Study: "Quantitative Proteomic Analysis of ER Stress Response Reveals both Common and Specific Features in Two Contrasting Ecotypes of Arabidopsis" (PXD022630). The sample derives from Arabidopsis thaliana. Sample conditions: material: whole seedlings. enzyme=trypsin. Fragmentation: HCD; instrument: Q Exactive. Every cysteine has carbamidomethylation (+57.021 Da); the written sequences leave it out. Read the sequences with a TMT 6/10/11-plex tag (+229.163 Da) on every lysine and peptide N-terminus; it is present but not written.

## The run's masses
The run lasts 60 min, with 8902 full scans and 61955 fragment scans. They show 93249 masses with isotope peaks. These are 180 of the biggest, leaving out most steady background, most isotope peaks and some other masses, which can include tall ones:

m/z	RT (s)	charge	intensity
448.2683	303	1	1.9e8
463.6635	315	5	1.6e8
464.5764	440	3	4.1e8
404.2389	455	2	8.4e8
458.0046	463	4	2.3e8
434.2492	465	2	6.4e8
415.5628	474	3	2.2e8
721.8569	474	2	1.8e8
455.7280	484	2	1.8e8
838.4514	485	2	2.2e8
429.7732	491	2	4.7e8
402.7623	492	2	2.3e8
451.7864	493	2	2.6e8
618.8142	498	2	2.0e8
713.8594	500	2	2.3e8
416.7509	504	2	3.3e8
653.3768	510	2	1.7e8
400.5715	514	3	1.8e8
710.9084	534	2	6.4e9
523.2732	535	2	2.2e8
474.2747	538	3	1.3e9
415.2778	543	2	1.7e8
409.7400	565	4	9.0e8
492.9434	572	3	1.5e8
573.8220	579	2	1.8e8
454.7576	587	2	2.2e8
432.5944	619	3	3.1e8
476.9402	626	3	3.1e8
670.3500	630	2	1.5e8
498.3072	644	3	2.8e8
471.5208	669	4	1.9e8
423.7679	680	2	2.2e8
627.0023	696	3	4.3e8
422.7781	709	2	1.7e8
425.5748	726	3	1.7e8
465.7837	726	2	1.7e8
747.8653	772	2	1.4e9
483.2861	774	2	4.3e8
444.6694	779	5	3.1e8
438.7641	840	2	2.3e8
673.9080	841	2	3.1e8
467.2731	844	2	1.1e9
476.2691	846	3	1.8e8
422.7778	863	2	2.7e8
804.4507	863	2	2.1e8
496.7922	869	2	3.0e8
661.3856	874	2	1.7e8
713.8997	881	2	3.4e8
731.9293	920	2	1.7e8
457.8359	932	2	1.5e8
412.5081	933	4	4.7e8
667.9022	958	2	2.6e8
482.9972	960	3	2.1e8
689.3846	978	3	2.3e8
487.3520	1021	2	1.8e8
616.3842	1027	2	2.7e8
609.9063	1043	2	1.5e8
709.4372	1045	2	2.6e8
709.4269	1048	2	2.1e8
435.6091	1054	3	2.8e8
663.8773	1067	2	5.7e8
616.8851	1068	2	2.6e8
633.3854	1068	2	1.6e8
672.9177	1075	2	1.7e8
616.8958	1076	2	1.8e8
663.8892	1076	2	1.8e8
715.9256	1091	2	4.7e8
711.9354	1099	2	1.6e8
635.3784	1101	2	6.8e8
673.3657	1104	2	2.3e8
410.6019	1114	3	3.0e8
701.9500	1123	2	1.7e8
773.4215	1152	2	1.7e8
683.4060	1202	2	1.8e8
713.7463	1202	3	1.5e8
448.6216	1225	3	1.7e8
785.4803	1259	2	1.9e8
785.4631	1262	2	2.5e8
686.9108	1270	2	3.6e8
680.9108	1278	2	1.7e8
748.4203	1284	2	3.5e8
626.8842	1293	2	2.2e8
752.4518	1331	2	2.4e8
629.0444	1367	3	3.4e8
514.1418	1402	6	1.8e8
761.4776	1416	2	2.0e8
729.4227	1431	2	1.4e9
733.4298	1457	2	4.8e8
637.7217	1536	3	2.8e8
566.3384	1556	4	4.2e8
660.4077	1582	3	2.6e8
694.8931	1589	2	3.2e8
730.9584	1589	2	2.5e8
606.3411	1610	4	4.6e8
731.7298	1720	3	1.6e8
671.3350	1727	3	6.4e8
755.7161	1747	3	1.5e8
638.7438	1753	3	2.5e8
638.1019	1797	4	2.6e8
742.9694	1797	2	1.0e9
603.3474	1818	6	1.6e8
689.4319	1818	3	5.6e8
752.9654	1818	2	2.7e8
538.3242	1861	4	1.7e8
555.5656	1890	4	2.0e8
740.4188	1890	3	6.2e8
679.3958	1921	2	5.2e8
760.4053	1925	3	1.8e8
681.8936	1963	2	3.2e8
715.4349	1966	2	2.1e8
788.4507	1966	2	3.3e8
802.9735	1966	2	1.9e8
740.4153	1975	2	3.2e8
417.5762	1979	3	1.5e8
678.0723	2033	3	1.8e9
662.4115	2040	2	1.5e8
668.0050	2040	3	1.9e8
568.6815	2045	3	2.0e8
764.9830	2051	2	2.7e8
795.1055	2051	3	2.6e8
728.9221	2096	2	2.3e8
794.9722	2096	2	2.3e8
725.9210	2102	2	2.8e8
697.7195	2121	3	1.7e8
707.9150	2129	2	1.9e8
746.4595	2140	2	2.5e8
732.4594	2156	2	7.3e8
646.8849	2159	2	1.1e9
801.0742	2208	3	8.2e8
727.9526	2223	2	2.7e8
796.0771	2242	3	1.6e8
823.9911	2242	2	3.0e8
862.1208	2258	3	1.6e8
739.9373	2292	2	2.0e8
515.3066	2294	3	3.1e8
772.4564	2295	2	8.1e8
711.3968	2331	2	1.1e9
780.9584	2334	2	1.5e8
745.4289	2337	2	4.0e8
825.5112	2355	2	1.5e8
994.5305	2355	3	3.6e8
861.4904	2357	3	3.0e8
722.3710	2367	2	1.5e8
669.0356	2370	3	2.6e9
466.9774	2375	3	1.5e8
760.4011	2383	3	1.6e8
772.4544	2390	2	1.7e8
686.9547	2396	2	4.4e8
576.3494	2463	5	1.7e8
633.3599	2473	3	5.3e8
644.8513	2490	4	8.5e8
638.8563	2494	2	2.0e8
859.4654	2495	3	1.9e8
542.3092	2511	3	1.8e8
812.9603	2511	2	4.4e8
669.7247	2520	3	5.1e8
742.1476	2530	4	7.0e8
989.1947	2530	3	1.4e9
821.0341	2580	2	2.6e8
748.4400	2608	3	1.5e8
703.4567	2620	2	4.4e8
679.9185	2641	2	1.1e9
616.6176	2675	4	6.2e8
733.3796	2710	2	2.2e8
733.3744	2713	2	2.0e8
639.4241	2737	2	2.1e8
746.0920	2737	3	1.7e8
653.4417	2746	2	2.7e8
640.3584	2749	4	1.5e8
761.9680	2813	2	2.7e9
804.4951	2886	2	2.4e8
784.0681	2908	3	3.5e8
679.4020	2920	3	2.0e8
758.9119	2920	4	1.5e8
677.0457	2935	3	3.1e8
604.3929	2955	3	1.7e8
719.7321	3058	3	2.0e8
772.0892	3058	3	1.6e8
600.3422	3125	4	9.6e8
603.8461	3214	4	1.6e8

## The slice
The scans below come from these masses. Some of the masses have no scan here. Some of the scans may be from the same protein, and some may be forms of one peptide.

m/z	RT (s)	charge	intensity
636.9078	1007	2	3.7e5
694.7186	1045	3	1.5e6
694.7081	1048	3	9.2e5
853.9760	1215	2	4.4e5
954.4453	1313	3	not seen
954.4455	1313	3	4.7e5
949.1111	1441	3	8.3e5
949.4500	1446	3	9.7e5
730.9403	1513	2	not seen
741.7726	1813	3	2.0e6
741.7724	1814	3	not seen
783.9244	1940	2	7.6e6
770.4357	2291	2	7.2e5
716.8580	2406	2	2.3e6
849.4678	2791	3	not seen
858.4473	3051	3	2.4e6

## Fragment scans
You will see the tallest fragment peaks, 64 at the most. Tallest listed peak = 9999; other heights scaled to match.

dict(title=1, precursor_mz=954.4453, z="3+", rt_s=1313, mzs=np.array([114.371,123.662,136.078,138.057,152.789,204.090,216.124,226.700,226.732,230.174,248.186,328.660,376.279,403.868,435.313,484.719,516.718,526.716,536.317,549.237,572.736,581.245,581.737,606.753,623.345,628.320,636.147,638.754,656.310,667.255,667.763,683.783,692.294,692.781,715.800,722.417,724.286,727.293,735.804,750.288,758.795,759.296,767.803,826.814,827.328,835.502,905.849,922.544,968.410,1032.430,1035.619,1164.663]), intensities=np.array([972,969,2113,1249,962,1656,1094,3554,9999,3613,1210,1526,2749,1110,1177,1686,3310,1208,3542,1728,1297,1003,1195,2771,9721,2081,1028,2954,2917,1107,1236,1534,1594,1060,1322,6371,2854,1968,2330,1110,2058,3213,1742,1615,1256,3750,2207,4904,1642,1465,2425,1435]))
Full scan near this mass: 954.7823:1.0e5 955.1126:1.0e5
Identified fragments:
y1	376.279
y2	536.317
y3	623.345
y4	722.417
y5	835.502
y6	922.544
y7	1035.619
y8	1164.663
b3	656.310
b3 2+	328.660
b6	1032.430
b6 2+	516.718
b7 2+	581.245
b8 2+	638.754
b9 2+	667.255
b10 2+	724.286
b11 2+	767.803
b7-NH3 2+	572.736
b11-H2O 2+	758.795
b11-NH3 2+	759.296
a3	628.320
Y immonium	136.078
tag ion	230.174
b7 2+ M+1	581.737
b9 2+ M+1	667.763
Suggested sequence: ECHM[+15.9949]NDEDGNSYELSLVSCK
Certainty: secure
Other contenders: none found

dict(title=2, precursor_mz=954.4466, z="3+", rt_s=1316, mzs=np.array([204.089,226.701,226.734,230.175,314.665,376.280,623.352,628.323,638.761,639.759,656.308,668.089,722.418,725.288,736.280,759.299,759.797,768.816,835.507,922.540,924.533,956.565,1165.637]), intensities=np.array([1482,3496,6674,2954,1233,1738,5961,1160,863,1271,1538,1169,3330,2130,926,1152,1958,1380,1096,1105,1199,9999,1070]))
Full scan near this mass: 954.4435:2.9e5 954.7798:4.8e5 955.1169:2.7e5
The same precursor as scan 1 and at about the same time. Recurring here: that scan's b3, b8 2+, y1, y3, y4, y5 and y6.
Identified fragments:
y1	376.280
y3	623.352
y4	722.418
y5	835.507
y6	922.540
b3	656.308
b8 2+	638.761
b11-NH3 2+	759.299
a3	628.323
tag ion	230.175
b11-NH3 2+ M+1	759.797
Suggested sequence: ECHM[+15.9949]NDEDGNSYELSLVSCK
Certainty: probable
Other contenders: none found

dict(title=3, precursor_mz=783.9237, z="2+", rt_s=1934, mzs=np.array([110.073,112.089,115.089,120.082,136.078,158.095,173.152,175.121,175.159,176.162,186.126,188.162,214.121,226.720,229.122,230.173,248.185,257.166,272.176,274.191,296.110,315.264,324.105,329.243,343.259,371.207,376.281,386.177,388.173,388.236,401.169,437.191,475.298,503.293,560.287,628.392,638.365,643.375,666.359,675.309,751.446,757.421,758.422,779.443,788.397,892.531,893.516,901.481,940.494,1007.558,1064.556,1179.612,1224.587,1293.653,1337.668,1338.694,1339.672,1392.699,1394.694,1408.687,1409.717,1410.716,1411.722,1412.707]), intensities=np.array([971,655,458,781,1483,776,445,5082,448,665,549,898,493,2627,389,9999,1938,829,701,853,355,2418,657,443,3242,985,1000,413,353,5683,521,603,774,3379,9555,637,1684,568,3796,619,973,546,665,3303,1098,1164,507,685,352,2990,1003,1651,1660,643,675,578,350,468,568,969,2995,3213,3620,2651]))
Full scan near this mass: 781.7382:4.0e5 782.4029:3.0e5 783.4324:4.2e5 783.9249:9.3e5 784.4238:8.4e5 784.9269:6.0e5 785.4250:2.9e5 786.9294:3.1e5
Identified fragments:
y1	175.121
y2	274.191
y3	388.236
y5	560.287
y6	675.309
y7	788.397
y8	901.481
y10	1224.587
b1	343.259
b2	503.293
b3	666.359
b4	779.443
b5	892.531
b6	1007.558
b8	1179.612
b9	1293.653
y1-NH3	158.095
y2-NH3	257.166
y3-NH3	371.207
a1	315.264
a2	475.298
a3	638.365
a4	751.446
int(NV-CO)	186.126
int(NV)	214.121
int(LD)	229.122
int(CY-CO)	296.110
int(CY)	324.105
int(GDNV)	386.177
int(LDGD)	401.169
int(CYI)	437.191
R-NH3 immonium	112.089
Y immonium	136.078
tag ion	230.173
Suggested sequence: LCYILDGDNVR
Certainty: secure
Other contenders: none found

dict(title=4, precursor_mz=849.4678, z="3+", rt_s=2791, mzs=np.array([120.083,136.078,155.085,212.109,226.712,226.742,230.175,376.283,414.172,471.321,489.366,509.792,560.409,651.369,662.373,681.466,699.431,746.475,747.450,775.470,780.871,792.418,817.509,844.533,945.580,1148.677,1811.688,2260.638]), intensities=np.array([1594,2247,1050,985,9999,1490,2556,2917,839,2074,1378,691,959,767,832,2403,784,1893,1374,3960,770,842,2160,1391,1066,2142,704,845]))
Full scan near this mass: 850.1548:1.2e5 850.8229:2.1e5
Identified fragments: no ion series assigned
Suggested sequence: unknown

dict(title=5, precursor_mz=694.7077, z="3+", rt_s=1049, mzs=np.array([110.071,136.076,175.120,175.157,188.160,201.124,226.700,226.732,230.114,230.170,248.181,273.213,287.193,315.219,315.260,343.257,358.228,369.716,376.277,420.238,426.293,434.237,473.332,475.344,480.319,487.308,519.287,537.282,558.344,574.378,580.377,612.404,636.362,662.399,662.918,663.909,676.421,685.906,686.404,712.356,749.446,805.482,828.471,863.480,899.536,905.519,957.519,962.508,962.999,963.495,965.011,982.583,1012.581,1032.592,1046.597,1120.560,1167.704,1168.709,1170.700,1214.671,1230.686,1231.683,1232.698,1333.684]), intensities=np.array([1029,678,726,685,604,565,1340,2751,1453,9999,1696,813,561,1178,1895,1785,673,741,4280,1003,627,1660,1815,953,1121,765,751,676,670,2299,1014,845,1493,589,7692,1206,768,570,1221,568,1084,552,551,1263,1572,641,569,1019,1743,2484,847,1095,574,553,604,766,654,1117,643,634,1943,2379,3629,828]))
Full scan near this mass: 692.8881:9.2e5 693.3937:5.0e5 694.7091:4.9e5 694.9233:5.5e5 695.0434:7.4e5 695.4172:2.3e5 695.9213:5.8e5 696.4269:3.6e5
Identified fragments:
y1	376.277
y2	473.332
y3 2+	315.219
y7	1120.560
y9	1333.684
b1	287.193
b3	537.282
b4	636.362
b5	749.446
b6	863.480
y3-NH3	612.404
b3-H2O	519.287
b8-NH3	1032.592
Y immonium	136.076
tag ion	230.170
Suggested sequence: GYSVINVSCEDRPK
Certainty: probable
Other contenders: none found

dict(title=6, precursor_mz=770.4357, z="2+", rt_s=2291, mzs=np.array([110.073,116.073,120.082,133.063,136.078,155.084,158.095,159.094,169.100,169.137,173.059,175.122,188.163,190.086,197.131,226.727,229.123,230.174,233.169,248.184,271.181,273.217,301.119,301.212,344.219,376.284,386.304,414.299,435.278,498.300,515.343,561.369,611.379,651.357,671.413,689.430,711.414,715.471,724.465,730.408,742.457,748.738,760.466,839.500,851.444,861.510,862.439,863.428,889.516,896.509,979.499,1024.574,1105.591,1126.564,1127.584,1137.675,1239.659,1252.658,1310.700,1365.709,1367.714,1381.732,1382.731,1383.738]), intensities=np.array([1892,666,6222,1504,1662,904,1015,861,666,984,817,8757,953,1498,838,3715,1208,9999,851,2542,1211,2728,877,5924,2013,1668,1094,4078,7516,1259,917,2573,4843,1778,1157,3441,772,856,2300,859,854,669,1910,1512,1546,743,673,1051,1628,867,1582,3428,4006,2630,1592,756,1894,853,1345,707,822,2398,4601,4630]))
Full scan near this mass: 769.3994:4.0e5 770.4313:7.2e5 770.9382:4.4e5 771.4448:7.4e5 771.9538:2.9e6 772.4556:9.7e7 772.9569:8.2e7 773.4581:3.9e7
Identified fragments:
y1	175.122
y3	435.278
y5	651.357
y7	851.444
y8	979.499
y9	1126.564
y10	1239.659
b1	301.212
b2	414.299
b3	561.369
b4	689.430
b5	760.466
b6	889.516
b8	1105.591
b9	1252.658
y1-NH3	158.095
y2-NH3	271.181
b4-H2O	671.413
b5-H2O	742.457
a1	273.217
a2	386.304
a6	861.510
F immonium	120.082
tag ion	230.174
y9 M+1	1127.584
Suggested sequence: ALFQAETDFLR
Certainty: secure
Other contenders: none found

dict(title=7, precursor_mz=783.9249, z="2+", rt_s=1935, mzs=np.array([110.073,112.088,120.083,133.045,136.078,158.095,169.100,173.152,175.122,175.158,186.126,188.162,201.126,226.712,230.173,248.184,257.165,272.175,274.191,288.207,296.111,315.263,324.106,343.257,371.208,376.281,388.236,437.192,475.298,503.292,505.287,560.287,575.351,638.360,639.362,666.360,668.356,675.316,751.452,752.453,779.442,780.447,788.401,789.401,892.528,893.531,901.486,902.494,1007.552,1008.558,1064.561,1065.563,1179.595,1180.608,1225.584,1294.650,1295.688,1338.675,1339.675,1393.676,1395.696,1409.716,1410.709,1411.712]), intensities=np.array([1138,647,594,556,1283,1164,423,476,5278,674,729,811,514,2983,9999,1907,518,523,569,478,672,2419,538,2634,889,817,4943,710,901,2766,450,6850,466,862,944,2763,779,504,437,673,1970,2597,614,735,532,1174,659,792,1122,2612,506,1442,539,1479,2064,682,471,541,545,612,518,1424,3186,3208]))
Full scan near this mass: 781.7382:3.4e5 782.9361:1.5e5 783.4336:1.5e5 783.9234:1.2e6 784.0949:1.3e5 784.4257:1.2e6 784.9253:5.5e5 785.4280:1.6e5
The same precursor as scan 3 and at about the same time. Shared peaks include that scan's b6, y1, y2, y3, y5, y6, y7 and y8.
Identified fragments:
y1	175.122
y2	274.191
y3	388.236
y5	560.287
y6	675.316
y7	788.401
y8	901.486
b1	343.257
b2	503.292
b3	666.360
b4	779.442
b5	892.528
b6	1007.552
y1-NH3	158.095
y2-NH3	257.165
y3-NH3	371.208
a1	315.263
a2	475.298
a3	638.360
a4	751.452
int(CY-CO)	296.111
int(CY)	324.106
int(CYI)	437.192
R-NH3 immonium	112.088
C(cam) immonium	133.045
Y immonium	136.078
tag ion	230.173
Suggested sequence: LCYILDGDNVR
Certainty: secure
Other contenders: none found

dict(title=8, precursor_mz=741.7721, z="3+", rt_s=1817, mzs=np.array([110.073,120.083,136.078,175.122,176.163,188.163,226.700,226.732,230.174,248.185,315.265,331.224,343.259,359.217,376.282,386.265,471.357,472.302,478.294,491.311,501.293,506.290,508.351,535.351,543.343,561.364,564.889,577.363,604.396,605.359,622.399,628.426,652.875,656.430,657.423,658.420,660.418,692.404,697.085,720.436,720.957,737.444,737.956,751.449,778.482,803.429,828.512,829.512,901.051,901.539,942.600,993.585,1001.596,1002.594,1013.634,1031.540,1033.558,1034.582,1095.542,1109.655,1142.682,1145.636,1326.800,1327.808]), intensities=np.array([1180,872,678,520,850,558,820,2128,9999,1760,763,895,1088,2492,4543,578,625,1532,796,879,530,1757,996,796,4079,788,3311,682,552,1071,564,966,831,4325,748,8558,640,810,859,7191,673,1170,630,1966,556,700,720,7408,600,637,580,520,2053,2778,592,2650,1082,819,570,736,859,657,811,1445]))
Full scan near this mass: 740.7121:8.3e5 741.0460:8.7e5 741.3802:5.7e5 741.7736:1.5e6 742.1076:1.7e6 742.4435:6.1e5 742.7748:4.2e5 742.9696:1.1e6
Identified fragments:
y1	376.282
y3	561.364
y4	658.420
y6 2+	564.889
y7 2+	622.399
b1	359.217
b2	506.290
b3	605.359
b7	1095.542
b5-CH4SO	803.429
b7-CH4SO	1031.540
a1	331.224
a2	478.294
a3	577.363
parent-CH4SO 3+	720.436
F immonium	120.083
tag ion	230.174
Suggested sequence: EFVDM[+15.9949]LDLKPGQK
Certainty: secure
Other contenders: none found

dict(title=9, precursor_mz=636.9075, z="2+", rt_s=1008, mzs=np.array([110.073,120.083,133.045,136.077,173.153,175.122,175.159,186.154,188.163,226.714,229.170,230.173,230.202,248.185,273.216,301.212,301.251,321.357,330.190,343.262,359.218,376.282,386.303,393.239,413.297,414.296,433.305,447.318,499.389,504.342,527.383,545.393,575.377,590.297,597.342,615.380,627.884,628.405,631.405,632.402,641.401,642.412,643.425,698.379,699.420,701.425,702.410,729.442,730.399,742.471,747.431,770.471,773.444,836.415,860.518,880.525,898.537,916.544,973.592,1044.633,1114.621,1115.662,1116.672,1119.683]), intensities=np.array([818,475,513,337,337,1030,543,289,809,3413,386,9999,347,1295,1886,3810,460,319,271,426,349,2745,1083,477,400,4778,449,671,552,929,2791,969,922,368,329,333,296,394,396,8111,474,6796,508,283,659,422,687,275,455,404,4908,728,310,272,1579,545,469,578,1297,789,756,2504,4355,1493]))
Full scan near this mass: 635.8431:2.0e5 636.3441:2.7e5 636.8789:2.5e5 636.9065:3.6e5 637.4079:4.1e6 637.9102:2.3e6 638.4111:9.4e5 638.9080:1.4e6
Identified fragments:
y1	376.282
y2	504.342
y3	575.377
y4	632.402
b1	301.212
b2	414.296
b3	527.383
y4-NH3	615.380
b7-NH3	880.525
a1	273.216
a2	386.303
a3	499.389
parent-NH3 2+	628.405
tag ion	230.173
Suggested sequence: ALLNGAQK
Certainty: probable
Other contenders: none found

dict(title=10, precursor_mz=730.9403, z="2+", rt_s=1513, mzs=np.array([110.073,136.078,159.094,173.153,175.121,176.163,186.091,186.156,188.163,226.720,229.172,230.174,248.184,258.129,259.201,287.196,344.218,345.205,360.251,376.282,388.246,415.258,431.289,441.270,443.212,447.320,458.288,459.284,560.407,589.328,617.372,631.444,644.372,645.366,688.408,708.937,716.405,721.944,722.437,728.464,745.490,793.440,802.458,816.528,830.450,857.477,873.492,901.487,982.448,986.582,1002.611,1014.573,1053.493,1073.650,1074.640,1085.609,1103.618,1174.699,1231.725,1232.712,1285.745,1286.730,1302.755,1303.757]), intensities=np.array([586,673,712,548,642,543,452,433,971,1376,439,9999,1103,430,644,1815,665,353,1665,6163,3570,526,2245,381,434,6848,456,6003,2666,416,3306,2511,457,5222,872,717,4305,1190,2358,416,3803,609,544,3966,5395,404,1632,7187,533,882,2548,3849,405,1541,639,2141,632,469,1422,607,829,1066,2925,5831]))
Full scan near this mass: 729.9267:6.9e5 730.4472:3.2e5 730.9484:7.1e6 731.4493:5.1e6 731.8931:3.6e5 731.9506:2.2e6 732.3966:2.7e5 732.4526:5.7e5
Identified fragments:
y1	376.282
y2	447.320
y3	560.407
y4	631.444
y5	745.490
y6	816.528
y7	1002.611
y8	1073.650
y9	1174.699
b1	287.196
b2	388.246
b3	459.284
b4	645.366
b5	716.405
b6	830.450
b7	901.487
b8	1014.573
b9	1085.609
y5-NH3	728.464
b3-H2O	441.270
a1	259.201
a2	360.251
a3	431.289
a4	617.372
a5	688.408
a6	802.458
a7	873.492
a8	986.582
parent-H2O 2+	721.944
parent-NH3 2+	722.437
int(AN)	186.091
int(AW)	258.129
int(AWAN)	443.212
W immonium	159.094
tag ion	230.174
y8 M+1	1074.640
Suggested sequence: GTAWANAIAK
Certainty: secure
Other contenders: none found

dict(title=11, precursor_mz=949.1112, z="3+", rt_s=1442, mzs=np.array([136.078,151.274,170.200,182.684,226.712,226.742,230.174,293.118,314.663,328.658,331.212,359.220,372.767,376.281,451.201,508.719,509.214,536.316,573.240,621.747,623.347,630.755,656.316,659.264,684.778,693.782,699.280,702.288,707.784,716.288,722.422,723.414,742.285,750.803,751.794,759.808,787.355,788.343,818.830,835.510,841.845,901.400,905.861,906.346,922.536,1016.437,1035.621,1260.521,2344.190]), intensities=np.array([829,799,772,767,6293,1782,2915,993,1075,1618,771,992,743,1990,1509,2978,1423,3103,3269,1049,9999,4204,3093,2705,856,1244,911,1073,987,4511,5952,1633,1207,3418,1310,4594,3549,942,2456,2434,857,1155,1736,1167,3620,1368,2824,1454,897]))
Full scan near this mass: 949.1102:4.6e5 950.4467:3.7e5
Compared with scan 1, the neutral mass is about 16.00 Da lighter. The peaks in common include scan 1's b3 2+, y1, y2, y3, y4, y5, y6 and y7. Moved by the same mass, divided by the ion's charge: scan 1's b6 to 1016.437, b6 2+ to 508.719, b7 2+ to 573.240, b8 2+ to 630.755, b9 2+ to 659.264.
Identified fragments:
y1	376.281
y2	536.316
y3	623.347
y4	722.422
y5	835.510
y6	922.536
y7	1035.621
b1	359.220
b3	656.316
b3 2+	328.658
b4	787.355
b5	901.400
b5 2+	451.201
b6	1016.437
b6 2+	508.719
b7 2+	573.240
b8 2+	630.755
b9 2+	659.264
b10 2+	716.288
b11 2+	759.808
b13 2+	905.861
b8-H2O 2+	621.747
b10-NH3 2+	707.784
b11-H2O 2+	750.803
int(YE)	293.118
Y immonium	136.078
tag ion	230.174
b6 2+ M+1	509.214
y4 M+1	723.414
Suggested sequence: ECHMNDEDGNSYELSLVSCK
Certainty: secure
Other contenders: none found

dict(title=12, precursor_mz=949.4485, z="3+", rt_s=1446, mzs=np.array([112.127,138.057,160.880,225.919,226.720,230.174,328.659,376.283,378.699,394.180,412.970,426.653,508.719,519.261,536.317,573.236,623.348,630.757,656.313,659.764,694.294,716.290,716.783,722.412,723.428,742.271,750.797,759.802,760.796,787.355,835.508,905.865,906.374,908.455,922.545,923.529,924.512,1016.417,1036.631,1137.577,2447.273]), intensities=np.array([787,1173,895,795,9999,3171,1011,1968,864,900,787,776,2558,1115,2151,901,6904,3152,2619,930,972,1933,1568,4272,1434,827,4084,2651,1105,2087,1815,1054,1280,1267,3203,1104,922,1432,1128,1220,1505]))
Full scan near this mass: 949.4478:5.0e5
Identified fragments:
y1	376.283
y2	536.317
y3	623.348
y4	722.412
y5	835.508
y6	922.545
b2	519.261
b3	656.313
b3 2+	328.659
b4	787.355
b4 2+	394.180
b6	1016.417
b6 2+	508.719
b7 2+	573.236
b8 2+	630.757
b10 2+	716.290
b11 2+	759.802
b13 2+	905.865
b11-H2O 2+	750.797
tag ion	230.174
b10 2+ M+1	716.783
y4 M+1	723.428
b13 2+ M+1	906.374
Suggested sequence: ECHMNDEDGNSYELSLVSCK via the M+1 peak
Certainty: secure
Other contenders: none found

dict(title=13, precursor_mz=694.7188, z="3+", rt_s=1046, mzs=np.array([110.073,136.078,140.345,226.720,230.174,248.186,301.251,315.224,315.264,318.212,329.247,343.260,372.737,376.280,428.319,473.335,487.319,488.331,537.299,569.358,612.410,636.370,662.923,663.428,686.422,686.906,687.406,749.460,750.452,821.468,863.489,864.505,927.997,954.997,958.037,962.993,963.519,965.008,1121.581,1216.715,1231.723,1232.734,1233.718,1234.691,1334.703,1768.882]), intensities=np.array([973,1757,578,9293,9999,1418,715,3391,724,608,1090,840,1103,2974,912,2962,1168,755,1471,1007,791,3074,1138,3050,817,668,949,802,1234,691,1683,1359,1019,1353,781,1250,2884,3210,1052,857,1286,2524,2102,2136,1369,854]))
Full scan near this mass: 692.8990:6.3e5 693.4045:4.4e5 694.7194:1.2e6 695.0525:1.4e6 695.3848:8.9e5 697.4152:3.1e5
The same precursor as scan 5 and at about the same time. The peaks in common include scan 5's b4, b5, b6, y1, y2 and y3 2+.
Identified fragments:
y1	376.280
y2	473.335
y3 2+	315.224
y4 2+	372.737
b3	537.299
b4	636.370
b5	749.460
b6	863.489
y3-NH3	612.410
Y immonium	136.078
tag ion	230.174
b6 M+1	864.505
Suggested sequence: GYSVINVSCEDRPK
Certainty: secure
Other contenders: none found

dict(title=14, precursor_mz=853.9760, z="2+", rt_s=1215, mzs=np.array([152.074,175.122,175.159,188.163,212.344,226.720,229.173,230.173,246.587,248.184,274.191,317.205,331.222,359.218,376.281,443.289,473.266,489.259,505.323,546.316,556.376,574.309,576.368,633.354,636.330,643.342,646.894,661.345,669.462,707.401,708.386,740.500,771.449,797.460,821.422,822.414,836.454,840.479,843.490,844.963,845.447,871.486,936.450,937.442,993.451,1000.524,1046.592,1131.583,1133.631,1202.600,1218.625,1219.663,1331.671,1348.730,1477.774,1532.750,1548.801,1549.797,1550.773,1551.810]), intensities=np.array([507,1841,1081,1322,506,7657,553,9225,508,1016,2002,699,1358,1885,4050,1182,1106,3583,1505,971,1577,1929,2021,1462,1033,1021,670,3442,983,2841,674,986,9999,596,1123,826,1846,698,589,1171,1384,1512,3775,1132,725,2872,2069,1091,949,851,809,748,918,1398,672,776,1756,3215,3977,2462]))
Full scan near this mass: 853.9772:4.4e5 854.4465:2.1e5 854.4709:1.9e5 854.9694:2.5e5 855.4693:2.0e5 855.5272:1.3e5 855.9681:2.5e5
Identified fragments:
y1	376.281
y2	505.323
y3	576.368
y4	707.401
y5	836.454
y7	1046.592
y8	1133.631
y11	1348.730
b1	359.218
b3	473.266
b4	574.309
b5	661.345
b7	871.486
b8	1000.524
b9	1131.583
b10	1202.600
b11	1331.671
b5-H2O	643.342
a1	331.222
a4	546.316
a5	633.354
a7	843.490
parent-H2O 2+	844.963
parent-NH3 2+	845.447
tag ion	230.173
Suggested sequence: EGGTSPIEMAEK
Certainty: secure
Other contenders: none found

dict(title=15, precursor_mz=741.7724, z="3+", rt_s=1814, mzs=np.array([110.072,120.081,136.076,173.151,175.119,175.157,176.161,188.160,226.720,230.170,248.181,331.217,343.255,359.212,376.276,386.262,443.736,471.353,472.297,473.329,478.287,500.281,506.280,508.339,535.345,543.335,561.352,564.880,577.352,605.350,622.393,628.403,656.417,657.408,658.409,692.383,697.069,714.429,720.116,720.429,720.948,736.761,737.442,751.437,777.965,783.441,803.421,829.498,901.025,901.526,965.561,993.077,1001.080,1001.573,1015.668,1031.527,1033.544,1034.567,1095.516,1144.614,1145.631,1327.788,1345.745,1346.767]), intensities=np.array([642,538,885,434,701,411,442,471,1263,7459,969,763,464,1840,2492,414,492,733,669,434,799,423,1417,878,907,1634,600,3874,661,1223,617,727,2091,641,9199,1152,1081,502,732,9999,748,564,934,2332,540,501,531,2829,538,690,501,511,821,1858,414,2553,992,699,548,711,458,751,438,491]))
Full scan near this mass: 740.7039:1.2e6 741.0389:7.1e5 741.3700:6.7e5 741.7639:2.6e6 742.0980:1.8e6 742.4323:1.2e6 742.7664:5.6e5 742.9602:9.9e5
Same precursor as scan 8 and at about the same time. Recurring here: that scan's b1, b2, b3, y1, y3, y4, y6 2+ and y7 2+.
Identified fragments:
y1	376.276
y3	561.352
y4	658.409
y5	1015.668
y5 2+	508.339
y6 2+	564.880
y7 2+	622.393
b1	359.212
b2	506.280
b3	605.350
b7	1095.516
b9 2+	783.441
b5-CH4SO	803.421
b7-CH4SO	1031.527
b8-CH4SO	1144.614
a1	331.217
a2	478.287
a3	577.352
parent-CH4SO 3+	720.429
F immonium	120.081
tag ion	230.170
b8-CH4SO M+1	1145.631
Suggested sequence: EFVDM[+15.9949]LDLKPGQK
Certainty: secure
Other contenders: none found

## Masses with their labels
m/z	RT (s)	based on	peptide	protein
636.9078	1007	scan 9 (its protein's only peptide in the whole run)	ALLNGAQK	Translocon Sec61/SecY plug domain-containing protein (A0A654EQ54) (rests on one peptide)
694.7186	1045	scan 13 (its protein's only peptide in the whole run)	GYSVINVSCEDRPK	ACR3 (rests on one peptide)
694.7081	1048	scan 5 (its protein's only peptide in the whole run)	GYSVINVSCEDRPK	ACR3 (rests on one peptide)
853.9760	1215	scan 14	EGGTSPIEMAEK	APK1
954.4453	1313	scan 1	ECHM[+15.9949]NDEDGNSYELSLVSCK	NMT3
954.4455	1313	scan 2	ECHM[+15.9949]NDEDGNSYELSLVSCK	NMT3
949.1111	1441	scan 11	ECHMNDEDGNSYELSLVSCK	NMT3
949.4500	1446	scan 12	ECHMNDEDGNSYELSLVSCK via the M+1 peak	NMT3
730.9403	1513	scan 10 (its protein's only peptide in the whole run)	GTAWANAIAK	hypothetical protein (A0A178W6J0) (rests on one peptide)
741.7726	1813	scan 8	EFVDM[+15.9949]LDLKPGQK	NMT3
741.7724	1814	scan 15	EFVDM[+15.9949]LDLKPGQK	NMT3
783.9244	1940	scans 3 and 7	LCYILDGDNVR	APK1
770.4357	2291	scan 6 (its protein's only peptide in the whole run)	ALFQAETDFLR	At3g16560 (rests on one peptide)
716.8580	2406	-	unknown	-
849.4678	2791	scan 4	unknown	-
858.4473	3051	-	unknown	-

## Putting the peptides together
- Scans 1, 2, 8, 11, 12 and 15: 2 peptides of Phosphoethanolamine N-methyltransferase 3 (NMT3, Q9C6B9). These scans cover residues 187-206 and 272-284 of its 490 residues.
- Scans 3, 7 and 14: 2 peptides of Adenylyl-sulfate kinase 1, chloroplastic (APK1, Q43295). These scans cover residues 131-141 and 252-263 of its 276 residues.